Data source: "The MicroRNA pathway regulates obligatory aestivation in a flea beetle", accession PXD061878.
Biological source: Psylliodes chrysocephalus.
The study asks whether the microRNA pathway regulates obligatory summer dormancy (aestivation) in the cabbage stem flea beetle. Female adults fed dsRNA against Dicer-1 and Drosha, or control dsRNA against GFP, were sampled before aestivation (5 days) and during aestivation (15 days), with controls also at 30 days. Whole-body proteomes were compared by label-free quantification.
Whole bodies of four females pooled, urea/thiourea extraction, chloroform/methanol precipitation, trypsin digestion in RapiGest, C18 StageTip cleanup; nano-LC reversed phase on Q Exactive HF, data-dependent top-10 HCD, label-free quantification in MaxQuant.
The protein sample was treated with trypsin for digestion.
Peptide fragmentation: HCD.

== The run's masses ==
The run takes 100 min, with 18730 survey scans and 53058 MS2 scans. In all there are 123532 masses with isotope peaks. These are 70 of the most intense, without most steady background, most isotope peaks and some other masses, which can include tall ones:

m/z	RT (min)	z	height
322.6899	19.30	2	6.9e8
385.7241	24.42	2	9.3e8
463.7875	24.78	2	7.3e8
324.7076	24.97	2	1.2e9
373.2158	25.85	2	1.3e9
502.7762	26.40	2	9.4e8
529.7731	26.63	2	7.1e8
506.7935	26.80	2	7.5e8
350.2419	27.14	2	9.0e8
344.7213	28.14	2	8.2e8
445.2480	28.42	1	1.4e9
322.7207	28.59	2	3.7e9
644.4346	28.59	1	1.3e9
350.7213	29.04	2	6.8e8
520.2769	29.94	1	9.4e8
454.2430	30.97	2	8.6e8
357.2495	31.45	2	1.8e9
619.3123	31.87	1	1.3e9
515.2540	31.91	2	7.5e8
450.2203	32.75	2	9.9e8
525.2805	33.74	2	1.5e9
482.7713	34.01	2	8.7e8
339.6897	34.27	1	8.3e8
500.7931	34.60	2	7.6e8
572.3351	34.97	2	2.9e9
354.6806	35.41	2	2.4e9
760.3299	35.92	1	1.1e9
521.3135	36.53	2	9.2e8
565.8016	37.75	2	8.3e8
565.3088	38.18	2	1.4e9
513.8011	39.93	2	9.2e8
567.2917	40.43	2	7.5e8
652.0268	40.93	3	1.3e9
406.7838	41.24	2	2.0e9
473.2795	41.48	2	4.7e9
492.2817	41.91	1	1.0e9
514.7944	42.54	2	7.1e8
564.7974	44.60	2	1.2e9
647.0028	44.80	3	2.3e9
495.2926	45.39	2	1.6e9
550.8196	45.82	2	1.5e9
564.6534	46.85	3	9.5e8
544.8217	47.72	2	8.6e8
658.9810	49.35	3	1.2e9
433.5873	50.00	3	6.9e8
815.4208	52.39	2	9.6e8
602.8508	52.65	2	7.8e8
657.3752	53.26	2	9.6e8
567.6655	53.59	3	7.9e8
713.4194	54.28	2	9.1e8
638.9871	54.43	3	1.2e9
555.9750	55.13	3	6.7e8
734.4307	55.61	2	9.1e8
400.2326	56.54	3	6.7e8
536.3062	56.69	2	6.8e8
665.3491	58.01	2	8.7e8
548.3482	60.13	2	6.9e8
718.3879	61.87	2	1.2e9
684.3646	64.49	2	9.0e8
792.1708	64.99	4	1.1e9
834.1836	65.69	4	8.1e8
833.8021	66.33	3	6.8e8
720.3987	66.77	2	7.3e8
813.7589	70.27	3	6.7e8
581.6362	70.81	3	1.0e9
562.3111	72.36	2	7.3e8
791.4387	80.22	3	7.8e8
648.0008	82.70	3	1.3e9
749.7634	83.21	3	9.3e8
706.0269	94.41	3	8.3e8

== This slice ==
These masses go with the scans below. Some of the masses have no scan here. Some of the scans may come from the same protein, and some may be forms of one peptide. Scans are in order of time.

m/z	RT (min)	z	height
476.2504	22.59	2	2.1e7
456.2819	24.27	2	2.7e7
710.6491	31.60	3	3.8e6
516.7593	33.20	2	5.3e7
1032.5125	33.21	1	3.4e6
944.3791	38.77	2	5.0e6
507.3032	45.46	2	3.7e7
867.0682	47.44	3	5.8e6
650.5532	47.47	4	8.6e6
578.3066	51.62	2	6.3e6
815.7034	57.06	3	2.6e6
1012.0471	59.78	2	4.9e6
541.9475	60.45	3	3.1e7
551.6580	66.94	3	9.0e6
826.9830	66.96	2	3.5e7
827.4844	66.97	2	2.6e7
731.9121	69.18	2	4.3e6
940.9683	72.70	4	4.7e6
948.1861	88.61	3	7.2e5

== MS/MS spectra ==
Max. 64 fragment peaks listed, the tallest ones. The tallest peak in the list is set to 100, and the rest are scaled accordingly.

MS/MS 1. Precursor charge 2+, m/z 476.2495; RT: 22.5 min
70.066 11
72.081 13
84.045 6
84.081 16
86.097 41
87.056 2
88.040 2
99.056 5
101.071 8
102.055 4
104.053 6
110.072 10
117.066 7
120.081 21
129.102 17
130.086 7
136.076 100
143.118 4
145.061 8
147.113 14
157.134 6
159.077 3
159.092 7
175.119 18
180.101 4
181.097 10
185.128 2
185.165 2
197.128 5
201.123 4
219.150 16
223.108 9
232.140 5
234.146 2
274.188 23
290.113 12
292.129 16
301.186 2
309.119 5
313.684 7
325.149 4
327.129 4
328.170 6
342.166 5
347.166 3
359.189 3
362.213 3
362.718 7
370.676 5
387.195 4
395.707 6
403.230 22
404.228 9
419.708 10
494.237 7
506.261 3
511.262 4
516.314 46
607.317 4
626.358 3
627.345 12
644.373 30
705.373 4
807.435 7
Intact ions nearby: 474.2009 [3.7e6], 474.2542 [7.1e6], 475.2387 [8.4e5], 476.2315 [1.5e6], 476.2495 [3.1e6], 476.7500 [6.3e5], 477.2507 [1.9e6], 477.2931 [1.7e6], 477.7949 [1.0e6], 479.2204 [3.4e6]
Explained peaks:
ion	m/z
y1 +R	175.119
y2 +V	274.188
y3 +E	403.230
y4 +I	516.314
y5 +Q	644.373
y6 +Y	807.435
b2 +GS	145.061
y5-H2O	626.358
y5-NH3	627.345
y5-H2O++	313.684
y6-NH3++	395.707
b3-H2O	290.113
a2	117.066
internal YQ	292.129
Imm-V	72.081
Imm-E-H2O	84.045
Imm-L/I	86.097
Imm-Q	101.071
Imm-E	102.055
Imm-Y	136.076
Likeliest peptide: GSYQIEVR [secure]
From: Sarcosine dehydrogenase (PSYICH_LOCUS4877, A0A9P0GBV2)

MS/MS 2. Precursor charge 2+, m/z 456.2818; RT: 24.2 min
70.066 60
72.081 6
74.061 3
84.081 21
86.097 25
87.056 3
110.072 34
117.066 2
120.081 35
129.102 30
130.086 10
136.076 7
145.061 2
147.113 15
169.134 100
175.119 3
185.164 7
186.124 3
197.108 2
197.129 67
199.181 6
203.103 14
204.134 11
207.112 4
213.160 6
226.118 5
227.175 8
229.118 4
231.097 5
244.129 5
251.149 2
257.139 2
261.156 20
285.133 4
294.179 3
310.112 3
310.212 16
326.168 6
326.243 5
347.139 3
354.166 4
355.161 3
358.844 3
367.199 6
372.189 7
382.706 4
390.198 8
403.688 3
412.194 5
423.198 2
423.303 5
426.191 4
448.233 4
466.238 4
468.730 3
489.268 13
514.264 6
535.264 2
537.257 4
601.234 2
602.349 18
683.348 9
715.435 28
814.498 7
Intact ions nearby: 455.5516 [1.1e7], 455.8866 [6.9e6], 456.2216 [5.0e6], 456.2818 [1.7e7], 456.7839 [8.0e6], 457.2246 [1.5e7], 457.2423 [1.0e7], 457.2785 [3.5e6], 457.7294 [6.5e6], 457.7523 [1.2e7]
Explained peaks:
ion	m/z
y1 +K	147.113
y2 +N	261.156
y3 +E	390.198
y4 +V	489.268
y5 +I	602.349
y6 +I	715.435
y7 +V	814.498
b2 +PV	197.129
b3 +I	310.212
y1-H2O	129.102
y1-NH3	130.086
y2-NH3	244.129
y3-H2O	372.189
a2	169.134
internal VI-CO	185.164
internal II-CO	199.181
internal VI	213.160
internal II	227.175
internal VE	229.118
internal VII	326.243
Imm-P	70.066
Imm-V	72.081
Imm-K-NH3	84.081
Imm-L/I	86.097
Imm-N	87.056
Likeliest peptide: PVIIVENK [secure]
From: 6-phosphogluconolactonase (PSYICH_LOCUS2358, A0A9P0G4B4)

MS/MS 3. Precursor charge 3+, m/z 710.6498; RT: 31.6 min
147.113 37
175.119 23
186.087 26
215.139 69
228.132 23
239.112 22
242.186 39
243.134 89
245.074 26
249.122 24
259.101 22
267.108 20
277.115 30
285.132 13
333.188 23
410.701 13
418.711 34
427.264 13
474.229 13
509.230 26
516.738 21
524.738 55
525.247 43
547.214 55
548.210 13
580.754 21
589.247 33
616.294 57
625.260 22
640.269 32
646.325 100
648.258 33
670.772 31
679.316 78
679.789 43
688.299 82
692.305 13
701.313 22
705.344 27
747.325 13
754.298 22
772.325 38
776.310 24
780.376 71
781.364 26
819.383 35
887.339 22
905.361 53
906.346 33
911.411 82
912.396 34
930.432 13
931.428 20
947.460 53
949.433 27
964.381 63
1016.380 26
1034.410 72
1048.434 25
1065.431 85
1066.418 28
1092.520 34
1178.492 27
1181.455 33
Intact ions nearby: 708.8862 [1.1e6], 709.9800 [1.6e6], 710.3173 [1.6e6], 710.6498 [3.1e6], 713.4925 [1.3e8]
Explained peaks:
ion	m/z
y4	547.214
y5 +T	648.258
y6 +Q	776.310
y7 +E	905.361
y8 +E	1034.410
y9 +F	1181.455
b2 +LK	242.186
b4 +GQ	427.264
b6 +YD	705.344
b7 +N	819.383
b8 +Q	947.460
b8++	474.229
y2-H2O	245.074
y7-H2O	887.339
y8-H2O	1016.380
y14-H2O++	906.346
b8-NH3	930.432
b8-NH3 isotope	931.428
Likeliest peptide: LKGQYDNQFEEQTHFED with an M+2 precursor [secure]
From: Sarcosine dehydrogenase (PSYICH_LOCUS4877, A0A9P0GBV2)

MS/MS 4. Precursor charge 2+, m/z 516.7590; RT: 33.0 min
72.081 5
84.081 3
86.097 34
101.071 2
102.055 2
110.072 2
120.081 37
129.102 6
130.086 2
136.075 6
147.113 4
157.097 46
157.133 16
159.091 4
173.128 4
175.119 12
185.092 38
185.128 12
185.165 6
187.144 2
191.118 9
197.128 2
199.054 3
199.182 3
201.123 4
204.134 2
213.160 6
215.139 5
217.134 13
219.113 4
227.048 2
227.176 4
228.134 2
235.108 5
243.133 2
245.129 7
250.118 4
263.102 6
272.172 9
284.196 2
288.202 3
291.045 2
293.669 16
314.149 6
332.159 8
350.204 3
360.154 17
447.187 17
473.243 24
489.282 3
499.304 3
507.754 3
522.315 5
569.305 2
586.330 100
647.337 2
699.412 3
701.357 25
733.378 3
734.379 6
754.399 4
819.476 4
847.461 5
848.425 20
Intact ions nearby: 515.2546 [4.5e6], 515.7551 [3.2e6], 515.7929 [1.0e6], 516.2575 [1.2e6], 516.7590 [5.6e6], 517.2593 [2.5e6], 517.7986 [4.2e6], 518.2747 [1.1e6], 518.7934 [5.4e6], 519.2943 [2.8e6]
Explained peaks:
ion	m/z
y1 +R	175.119
y2 +L	288.202
y4 +SN	489.282
y5 +P	586.330
y5++	293.669
y6 +D	701.357
y7 +F	848.425
y8++ +P	473.243
b2 +SP	185.092
b3 +F	332.159
b4 +D	447.187
y5-NH3	569.305
b3-H2O	314.149
a2	157.097
prec-H2O++	507.754
internal PF-CO	217.134
internal NL	228.134
internal FD-CO	235.108
internal PF	245.129
internal FD	263.102
internal PFD	360.154
Imm-L/I	86.097
Imm-F	120.081
Likeliest peptide: SPFDPSNLR [secure]
From: Sarcosine dehydrogenase (PSYICH_LOCUS4877, A0A9P0GBV2)

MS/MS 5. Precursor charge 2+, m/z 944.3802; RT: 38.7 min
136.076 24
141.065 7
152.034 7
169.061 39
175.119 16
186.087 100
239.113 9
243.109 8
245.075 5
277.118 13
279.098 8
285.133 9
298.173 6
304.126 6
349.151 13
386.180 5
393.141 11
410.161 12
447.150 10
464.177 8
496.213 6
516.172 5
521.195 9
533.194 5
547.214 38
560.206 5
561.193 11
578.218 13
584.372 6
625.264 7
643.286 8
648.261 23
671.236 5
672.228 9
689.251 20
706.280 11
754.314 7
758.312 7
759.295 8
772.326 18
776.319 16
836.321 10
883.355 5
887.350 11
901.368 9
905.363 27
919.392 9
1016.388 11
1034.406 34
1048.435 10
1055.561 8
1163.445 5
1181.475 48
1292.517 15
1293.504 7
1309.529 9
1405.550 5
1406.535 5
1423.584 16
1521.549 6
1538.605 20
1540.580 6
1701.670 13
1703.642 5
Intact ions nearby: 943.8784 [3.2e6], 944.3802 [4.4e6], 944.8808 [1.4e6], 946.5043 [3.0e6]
Explained peaks:
ion	m/z
y4	547.214
y5 +T	648.261
y6 +Q	776.319
y7 +E	905.363
y8 +E	1034.406
y9 +F	1181.475
y10 +Q	1309.529
y11 +N	1423.584
y12 +D	1538.605
y13 +Y	1701.670
b2 +GQ	186.087
b3 +Y	349.151
b4 +D	464.177
b5 +N	578.218
b6 +Q	706.280
y2-H2O	245.075
y6-H2O	758.312
y6-NH3	759.295
y7-H2O	887.350
y8-H2O	1016.388
y10-NH3	1292.517
b2-NH3	169.061
b4-NH3	447.150
b5-H2O	560.206
b5-NH3	561.193
b6-NH3	689.251
b7-NH3	836.321
internal TH	239.113
internal NQ	243.109
internal FE	277.118
internal YD	279.098
internal HF	285.133
internal THF	386.180
internal YDN	393.141
internal EQTH	496.213
internal QYDN	521.195
Imm-Y	136.076
Likeliest peptide: GQYDNQFEEQTHFED with an M+1 precursor [secure]
From: Sarcosine dehydrogenase (PSYICH_LOCUS4877, A0A9P0GBV2)

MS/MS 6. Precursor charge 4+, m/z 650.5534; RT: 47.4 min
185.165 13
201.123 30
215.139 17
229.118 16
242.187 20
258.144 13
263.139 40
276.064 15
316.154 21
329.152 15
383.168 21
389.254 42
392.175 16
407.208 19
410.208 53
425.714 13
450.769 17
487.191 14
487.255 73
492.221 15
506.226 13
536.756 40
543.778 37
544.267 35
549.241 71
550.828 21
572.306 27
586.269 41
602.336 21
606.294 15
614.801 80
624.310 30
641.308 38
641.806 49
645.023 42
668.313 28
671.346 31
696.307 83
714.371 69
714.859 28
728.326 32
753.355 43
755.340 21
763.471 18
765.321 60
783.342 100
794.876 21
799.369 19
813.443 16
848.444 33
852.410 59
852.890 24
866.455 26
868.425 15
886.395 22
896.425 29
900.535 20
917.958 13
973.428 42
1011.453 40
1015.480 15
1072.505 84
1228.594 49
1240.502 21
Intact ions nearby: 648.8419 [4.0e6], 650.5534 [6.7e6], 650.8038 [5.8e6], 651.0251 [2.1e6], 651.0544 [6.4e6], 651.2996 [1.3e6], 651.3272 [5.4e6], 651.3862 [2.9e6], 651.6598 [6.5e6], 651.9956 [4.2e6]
Explained peaks:
ion	m/z
y4	487.255
y5 +H	624.310
y6 +E	753.355
y8 +YV	1015.480
y9 +G	1072.505
y9++	536.756
y11 +GV	1228.594
y11++	614.801
y11+++	410.208
y12++ +I	671.346
y13++ +S	714.859
y14++ +C(cam)	794.876
y16+++ +LD	606.294
b3 +RGD	329.152
b4 +Y	492.221
b5 +G	549.241
b6 +F	696.307
b7 +S	783.342
b7++	392.175
b8 +L	896.425
b9 +D	1011.453
b9++	506.226
b7-H2O++	383.168
b11-H2O	1240.502
b14-H2O++	755.340
a6	668.313
a8	868.425
internal SL	201.123
internal LD	229.118
internal SIG	258.144
internal YV	263.139
internal DC(cam)	276.064
Likeliest peptide: RGDYGFSLDC(cam)SIGVGYVEHPQDK [secure]
From: Sarcosine dehydrogenase (PSYICH_LOCUS4877, A0A9P0GBV2)

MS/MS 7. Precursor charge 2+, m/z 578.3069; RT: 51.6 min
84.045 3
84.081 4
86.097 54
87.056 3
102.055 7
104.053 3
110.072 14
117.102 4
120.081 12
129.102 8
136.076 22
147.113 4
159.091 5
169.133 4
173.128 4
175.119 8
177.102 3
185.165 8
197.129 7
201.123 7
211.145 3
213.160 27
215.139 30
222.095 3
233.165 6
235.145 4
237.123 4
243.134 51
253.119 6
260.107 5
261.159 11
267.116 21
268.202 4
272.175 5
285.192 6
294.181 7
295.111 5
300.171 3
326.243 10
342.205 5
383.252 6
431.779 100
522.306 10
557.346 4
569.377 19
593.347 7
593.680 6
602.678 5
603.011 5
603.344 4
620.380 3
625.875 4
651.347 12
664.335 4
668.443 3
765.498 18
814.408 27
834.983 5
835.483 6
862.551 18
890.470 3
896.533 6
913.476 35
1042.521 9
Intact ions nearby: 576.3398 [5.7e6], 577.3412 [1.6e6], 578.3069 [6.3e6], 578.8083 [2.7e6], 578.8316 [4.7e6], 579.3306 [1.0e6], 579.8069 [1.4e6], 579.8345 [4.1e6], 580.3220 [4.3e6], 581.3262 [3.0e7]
Explained peaks:
ion	m/z
y1 +R	175.119
y4 +SIF	522.306
y5 +E	651.347
y6 +Y	814.408
y7 +V	913.476
y8 +E	1042.521
b2 +IE	243.134
b3 +V	342.205
a2	215.139
Imm-E-H2O	84.045
Imm-L/I	86.097
Imm-E	102.055
Imm-F	120.081
Imm-Y	136.076
Likeliest peptide: IEVYESIFR [secure]
From: Tryptophan 2,3-dioxygenase (PSYICH_LOCUS4994, A0A9P0GBP3)

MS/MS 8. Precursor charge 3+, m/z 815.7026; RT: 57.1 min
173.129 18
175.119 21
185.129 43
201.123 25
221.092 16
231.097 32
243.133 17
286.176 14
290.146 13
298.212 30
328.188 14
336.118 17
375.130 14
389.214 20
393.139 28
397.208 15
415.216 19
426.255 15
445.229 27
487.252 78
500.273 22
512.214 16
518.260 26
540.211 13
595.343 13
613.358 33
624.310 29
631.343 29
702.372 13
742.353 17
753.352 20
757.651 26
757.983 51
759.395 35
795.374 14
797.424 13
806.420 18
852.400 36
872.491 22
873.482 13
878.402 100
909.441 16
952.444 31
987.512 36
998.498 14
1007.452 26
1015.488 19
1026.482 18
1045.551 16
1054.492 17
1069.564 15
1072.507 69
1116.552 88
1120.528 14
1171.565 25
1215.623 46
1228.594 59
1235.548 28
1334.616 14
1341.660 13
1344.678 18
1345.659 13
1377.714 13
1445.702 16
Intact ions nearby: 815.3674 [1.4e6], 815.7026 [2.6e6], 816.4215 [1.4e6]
Explained peaks:
ion	m/z
y4	487.252
y5 +H	624.310
y6 +E	753.352
y8 +YV	1015.488
y9 +G	1072.507
y10 +V	1171.565
y11 +G	1228.594
y12 +I	1341.660
y15++ +DC(cam)S	852.400
y17++ +SL	952.444
y19++ +GF	1054.492
b3 +GDY	336.118
b4 +G	393.139
b5 +F	540.211
b4-H2O	375.130
a5	512.214
Likeliest peptide: GDYGFSLDC(cam)SIGVGYVEHPQDK with an M+2 precursor [secure]
From: Sarcosine dehydrogenase (PSYICH_LOCUS4877, A0A9P0GBV2)

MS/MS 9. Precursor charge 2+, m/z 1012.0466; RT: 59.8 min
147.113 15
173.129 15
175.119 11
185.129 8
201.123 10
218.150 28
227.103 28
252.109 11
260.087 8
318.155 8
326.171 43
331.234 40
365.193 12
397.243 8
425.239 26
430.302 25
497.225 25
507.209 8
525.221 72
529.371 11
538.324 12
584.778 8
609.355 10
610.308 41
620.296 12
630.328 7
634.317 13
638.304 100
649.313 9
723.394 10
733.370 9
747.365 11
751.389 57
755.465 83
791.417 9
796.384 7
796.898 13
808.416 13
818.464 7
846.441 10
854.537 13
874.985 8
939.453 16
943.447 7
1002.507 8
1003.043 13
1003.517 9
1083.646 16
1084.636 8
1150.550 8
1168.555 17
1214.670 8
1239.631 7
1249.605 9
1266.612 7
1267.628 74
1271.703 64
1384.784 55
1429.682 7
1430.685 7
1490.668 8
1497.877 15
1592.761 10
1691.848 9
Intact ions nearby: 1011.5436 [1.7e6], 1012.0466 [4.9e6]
Explained peaks:
ion	m/z
y1 +K	147.113
y2 +A	218.150
y3 +L	331.234
y4 +V	430.302
y5 +V	529.371
y7 +PE	755.465
y8 +V	854.537
y10 +TQ	1083.646
y11 +M	1214.670
y12 +G	1271.703
y13 +I	1384.784
y14 +I	1497.877
y17++ +GGH	874.985
b5	525.221
b6 +I	638.304
b7 +I	751.389
b8 +G	808.416
b9 +M	939.453
b11 +TQ	1168.555
b11++	584.778
b12 +V	1267.628
b12++	634.317
b14++ +PE	747.365
b15++ +V	796.898
b16 +V	1691.848
b16++	846.441
y2-NH3	201.123
b5-H2O	507.209
b6-H2O	620.296
b7-H2O	733.370
b11-H2O	1150.550
b12-H2O	1249.605
a5	497.225
a6	610.308
a7	723.394
a12	1239.631
prec-NH3++	1003.043
internal LA	185.129
internal PE	227.103
internal GGH	252.109
internal VPE	326.171
internal GGHI	365.193
internal VPEV	425.239
internal PEVVL	538.324
Likeliest peptide: SWGGHIIGMTQVPEVVLAK with an M+1 precursor [secure]
From: S-methyl-5'-thioadenosine phosphorylase (PSYICH_LOCUS4001, A0A9P0CIG5)

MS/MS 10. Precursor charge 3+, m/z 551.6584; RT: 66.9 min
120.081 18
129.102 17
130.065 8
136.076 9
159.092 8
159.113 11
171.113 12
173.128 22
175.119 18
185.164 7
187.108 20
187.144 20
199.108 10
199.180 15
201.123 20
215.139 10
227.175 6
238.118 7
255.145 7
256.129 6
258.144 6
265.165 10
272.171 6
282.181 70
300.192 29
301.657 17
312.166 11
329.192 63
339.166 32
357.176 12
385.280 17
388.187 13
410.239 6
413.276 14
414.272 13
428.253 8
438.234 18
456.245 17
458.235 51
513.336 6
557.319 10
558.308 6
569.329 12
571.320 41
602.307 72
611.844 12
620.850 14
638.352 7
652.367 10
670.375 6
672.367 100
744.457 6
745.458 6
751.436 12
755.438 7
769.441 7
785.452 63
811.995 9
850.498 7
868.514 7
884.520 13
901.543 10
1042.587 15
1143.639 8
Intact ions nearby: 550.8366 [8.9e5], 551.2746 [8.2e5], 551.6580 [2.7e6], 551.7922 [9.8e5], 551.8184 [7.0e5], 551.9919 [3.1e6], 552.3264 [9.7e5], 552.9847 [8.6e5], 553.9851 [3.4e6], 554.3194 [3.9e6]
Explained peaks:
ion	m/z
y1 +R	175.119
y2 +P	272.171
y3 +G	329.192
y4 +E	458.235
y5 +I	571.320
y6 +T	672.367
y7 +I	785.452
y8 +V	884.520
y10 +GT	1042.587
y11 +T	1143.639
y12++ +P	620.850
b2 +VS	187.108
b3 +L	300.192
b4 +I	413.276
b8	769.441
b9 +V	868.514
y2-NH3	255.145
y3-NH3	312.166
y12-H2O++	611.844
b3-H2O	282.181
b8-H2O	751.436
b9-H2O	850.498
a2	159.113
a4	385.280
internal PT-CO	171.113
internal SL-CO	173.128
internal IT-CO	187.144
internal PT	199.108
internal LI-CO	199.180
internal SL	201.123
internal IT	215.139
internal LI	227.175
internal PTG-H2O	238.118
internal PTG	256.129
internal GTV	258.144
internal PTGT	357.176
internal PTGTV	456.245
internal PTGTVI	569.329
Likeliest peptide: VSLIPTGTVITIEGPR [secure]
From: S-methyl-5'-thioadenosine phosphorylase (PSYICH_LOCUS4001, A0A9P0CIG5)

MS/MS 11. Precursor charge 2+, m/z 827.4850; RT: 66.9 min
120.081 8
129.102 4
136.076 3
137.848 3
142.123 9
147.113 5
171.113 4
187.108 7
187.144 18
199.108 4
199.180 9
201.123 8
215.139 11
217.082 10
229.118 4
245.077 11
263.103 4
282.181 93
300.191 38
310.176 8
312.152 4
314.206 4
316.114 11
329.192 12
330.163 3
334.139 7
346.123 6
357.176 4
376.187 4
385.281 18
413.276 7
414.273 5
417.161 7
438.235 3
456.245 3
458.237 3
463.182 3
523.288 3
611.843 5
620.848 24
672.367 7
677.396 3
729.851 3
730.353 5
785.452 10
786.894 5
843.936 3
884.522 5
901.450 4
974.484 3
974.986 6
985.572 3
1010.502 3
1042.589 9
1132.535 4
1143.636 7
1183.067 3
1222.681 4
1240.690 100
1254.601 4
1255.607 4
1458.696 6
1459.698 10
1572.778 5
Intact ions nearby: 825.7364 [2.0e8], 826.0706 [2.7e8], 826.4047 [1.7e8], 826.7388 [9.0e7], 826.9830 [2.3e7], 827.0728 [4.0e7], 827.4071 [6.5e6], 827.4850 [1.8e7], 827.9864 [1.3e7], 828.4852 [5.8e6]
Explained peaks:
ion	m/z
y3 +GPR	329.192
y4 +E	458.237
y6 +TI	672.367
y7 +I	785.452
y8 +V	884.522
y9 +T	985.572
y10 +G	1042.589
y11 +T	1143.636
y12 +P	1240.690
y12++	620.848
y13++ +I	677.396
b2 +VS	187.108
b3 +L	300.191
b4 +I	413.276
y12-H2O	1222.681
y12-H2O++	611.843
b3-H2O	282.181
a4	385.281
internal PT-CO	171.113
internal IT-CO	187.144
internal PT	199.108
internal SL	201.123
internal IT	215.139
internal SLI	314.206
internal PTGT	357.176
internal PTGTV	456.245
Likeliest peptide: VSLIPTGTVITIEGPR with an M+1 precursor [secure]
From: S-methyl-5'-thioadenosine phosphorylase (PSYICH_LOCUS4001, A0A9P0CIG5)

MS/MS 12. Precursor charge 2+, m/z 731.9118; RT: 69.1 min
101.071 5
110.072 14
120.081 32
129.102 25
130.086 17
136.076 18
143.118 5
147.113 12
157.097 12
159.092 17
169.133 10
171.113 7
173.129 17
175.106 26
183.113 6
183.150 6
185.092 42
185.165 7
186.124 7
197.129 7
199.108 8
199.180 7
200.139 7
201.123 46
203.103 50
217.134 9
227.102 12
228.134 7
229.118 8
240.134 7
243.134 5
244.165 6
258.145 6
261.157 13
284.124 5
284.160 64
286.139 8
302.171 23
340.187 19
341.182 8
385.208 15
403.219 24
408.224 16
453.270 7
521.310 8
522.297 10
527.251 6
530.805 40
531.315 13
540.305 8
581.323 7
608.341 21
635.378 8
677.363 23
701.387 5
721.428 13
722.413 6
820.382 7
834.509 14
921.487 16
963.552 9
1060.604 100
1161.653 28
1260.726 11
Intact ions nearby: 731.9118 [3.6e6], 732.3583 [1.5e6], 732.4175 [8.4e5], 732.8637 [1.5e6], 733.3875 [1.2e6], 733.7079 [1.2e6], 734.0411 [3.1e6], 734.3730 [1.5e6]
Explained peaks:
ion	m/z
y1 +K	147.113
y2 +N	261.157
y3 +F	408.224
y4 +I	521.310
y5 +S	608.341
y6 +L	721.428
y7 +L	834.509
y8 +E	963.552
y9 +P	1060.604
y9++	530.805
y10 +T	1161.653
y11 +V	1260.726
b2 +TT	203.103
b3 +V	302.171
b4 +T	403.219
y1-H2O	129.102
y1-NH3	130.086
y9-NH3++	522.297
b2-H2O	185.092
b3-H2O	284.160
b4-H2O	385.208
a2	175.106
internal TP-CO	171.113
internal TV-CO	173.129
internal TV-H2O	183.113
internal TP	199.108
internal TV	201.123
internal PE	227.102
internal EL	243.134
internal PEL	340.187
internal PELL	453.270
internal PELLS	540.305
Imm-F	120.081
Likeliest peptide: TTVTPELLSIFNK [secure]
From: Large ribosomal subunit protein mL42 (PSYICH_LOCUS388, A0A9P0G4R3)

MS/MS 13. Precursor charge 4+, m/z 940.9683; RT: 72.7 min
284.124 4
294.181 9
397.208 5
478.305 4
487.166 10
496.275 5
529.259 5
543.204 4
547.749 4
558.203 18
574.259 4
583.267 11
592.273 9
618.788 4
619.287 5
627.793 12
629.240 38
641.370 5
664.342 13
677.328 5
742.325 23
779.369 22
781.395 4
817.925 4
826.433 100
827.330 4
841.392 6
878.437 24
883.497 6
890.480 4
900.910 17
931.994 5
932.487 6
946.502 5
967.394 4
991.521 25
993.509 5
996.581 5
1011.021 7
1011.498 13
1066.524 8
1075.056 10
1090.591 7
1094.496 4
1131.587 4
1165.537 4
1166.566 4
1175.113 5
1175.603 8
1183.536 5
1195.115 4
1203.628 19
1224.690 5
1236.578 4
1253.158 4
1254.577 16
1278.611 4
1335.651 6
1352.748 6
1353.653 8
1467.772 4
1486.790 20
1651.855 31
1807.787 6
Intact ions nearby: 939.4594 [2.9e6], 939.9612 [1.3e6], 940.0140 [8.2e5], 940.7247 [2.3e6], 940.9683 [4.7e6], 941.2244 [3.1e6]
Explained peaks:
ion	m/z
y5	664.342
y6 +D	779.369
y7 +V	878.437
y8 +L	991.521
y9 +V	1090.591
y13	1486.790
y16++ +NYK	946.502
y17++ +E	1011.021
y18++ +Q	1075.056
y19++ +L	1131.587
y20++ +S	1175.113
y21++ +G	1203.628
y22++ +V	1253.158
b7	827.330
b11	1183.536
b11++	592.273
b12 +A	1254.577
b12++	627.793
b13 +V	1353.653
b13++	677.328
b24++	1278.611
y18-NH3++	1066.524
y21-NH3++	1195.115
b10-H2O	1094.496
b10-H2O++	547.749
b11-H2O	1165.537
b11-H2O++	583.267
b12-H2O	1236.578
b12-H2O++	618.788
b13-H2O	1335.651
internal PGE	284.124
internal PGEL	397.208
internal PGELV	496.275
b12-H2O++ isotope	619.287
Likeliest peptide: EEGC(cam)THIIATAAVGSLQENYKPGELVLVDNFIDR with an M+2 precursor [probable]
From: S-methyl-5'-thioadenosine phosphorylase (PSYICH_LOCUS4001, A0A9P0CIG5)

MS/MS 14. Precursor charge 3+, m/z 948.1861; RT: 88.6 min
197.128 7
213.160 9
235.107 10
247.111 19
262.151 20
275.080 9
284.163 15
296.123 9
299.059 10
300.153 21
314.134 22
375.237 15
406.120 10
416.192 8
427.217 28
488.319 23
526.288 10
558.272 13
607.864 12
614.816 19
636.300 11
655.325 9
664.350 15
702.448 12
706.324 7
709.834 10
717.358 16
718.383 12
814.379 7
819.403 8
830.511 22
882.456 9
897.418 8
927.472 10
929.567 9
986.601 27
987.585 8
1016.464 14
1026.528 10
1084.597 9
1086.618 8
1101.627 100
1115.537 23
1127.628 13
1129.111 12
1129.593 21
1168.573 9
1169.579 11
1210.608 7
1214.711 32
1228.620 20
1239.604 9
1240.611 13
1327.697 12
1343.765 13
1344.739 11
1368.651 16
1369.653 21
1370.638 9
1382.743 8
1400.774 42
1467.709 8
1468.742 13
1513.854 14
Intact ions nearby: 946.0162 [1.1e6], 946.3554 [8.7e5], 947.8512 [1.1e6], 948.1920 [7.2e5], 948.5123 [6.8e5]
Explained peaks:
ion	m/z
y2 +SR	262.151
y3 +L	375.237
y4 +L	488.319
y6 +TI	702.448
y7 +Q	830.511
y9 +GV	986.601
y10 +N(deam)	1101.627
y11 +I	1214.711
y11++	607.864
y12 +E	1343.765
y13 +G	1400.774
y14 +L	1513.854
b7	717.358
b10 +PSD	1016.464
b11 +V	1115.537
b12 +L	1228.620
b13 +V	1327.697
y10-NH3	1084.597
b3-H2O	284.163
b12-H2O	1210.608
internal VL	213.160
internal TTP	300.153
internal PFGN	416.192
Likeliest peptide: VTTPFGNPSDVLVLGEIN(deam)GVQTILLSR with an M+2 precursor [probable]
From: S-methyl-5'-thioadenosine phosphorylase (PSYICH_LOCUS4001, A0A9P0CIG5)

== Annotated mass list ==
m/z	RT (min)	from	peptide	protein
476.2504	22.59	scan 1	GSYQIEVR	Sarcosine dehydrogenase (A0A9P0GBV2)
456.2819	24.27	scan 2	PVIIVENK	6-phosphogluconolactonase (A0A9P0G4B4)
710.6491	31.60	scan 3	LKGQYDNQFEEQTHFED with an M+2 precursor	Sarcosine dehydrogenase (A0A9P0GBV2)
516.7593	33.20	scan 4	SPFDPSNLR	Sarcosine dehydrogenase (A0A9P0GBV2)
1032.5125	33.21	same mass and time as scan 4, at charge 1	SPFDPSNLR	Sarcosine dehydrogenase (A0A9P0GBV2)
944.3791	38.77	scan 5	GQYDNQFEEQTHFED with an M+1 precursor	Sarcosine dehydrogenase (A0A9P0GBV2)
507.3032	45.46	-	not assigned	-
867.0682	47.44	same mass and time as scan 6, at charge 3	RGDYGFSLDC(cam)SIGVGYVEHPQDK	Sarcosine dehydrogenase (A0A9P0GBV2)
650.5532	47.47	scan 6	RGDYGFSLDC(cam)SIGVGYVEHPQDK	Sarcosine dehydrogenase (A0A9P0GBV2)
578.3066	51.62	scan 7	IEVYESIFR	Tryptophan 2,3-dioxygenase (A0A9P0GBP3)
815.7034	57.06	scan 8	GDYGFSLDC(cam)SIGVGYVEHPQDK with an M+2 precursor	Sarcosine dehydrogenase (A0A9P0GBV2)
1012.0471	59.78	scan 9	SWGGHIIGMTQVPEVVLAK with an M+1 precursor	S-methyl-5'-thioadenosine phosphorylase (A0A9P0CIG5)
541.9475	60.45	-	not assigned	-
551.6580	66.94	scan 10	VSLIPTGTVITIEGPR	S-methyl-5'-thioadenosine phosphorylase (A0A9P0CIG5)
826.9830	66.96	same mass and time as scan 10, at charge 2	VSLIPTGTVITIEGPR	S-methyl-5'-thioadenosine phosphorylase (A0A9P0CIG5)
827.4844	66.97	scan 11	VSLIPTGTVITIEGPR with an M+1 precursor	S-methyl-5'-thioadenosine phosphorylase (A0A9P0CIG5)
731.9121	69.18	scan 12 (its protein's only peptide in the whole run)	TTVTPELLSIFNK	Large ribosomal subunit protein mL42 (A0A9P0G4R3) (rests on one peptide)
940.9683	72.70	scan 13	EEGC(cam)THIIATAAVGSLQENYKPGELVLVDNFIDR with an M+2 precursor	S-methyl-5'-thioadenosine phosphorylase (A0A9P0CIG5)
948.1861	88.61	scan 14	VTTPFGNPSDVLVLGEIN(deam)GVQTILLSR with an M+2 precursor	S-methyl-5'-thioadenosine phosphorylase (A0A9P0CIG5)

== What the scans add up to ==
- Scans 1, 3, 4, 5, 6 and 8: 6 peptides of Sarcosine dehydrogenase (PSYICH_LOCUS4877, A0A9P0GBV2). These scans cover residues 818-840, 850-857 and 869-894 of its 894 residues.
- Scans 9, 10, 11, 13 and 14: 4 peptides of S-methyl-5'-thioadenosine phosphorylase (PSYICH_LOCUS4001, A0A9P0CIG5). These scans cover residues 29-55, 78-111, 156-171 and 183-201 of its 277 residues.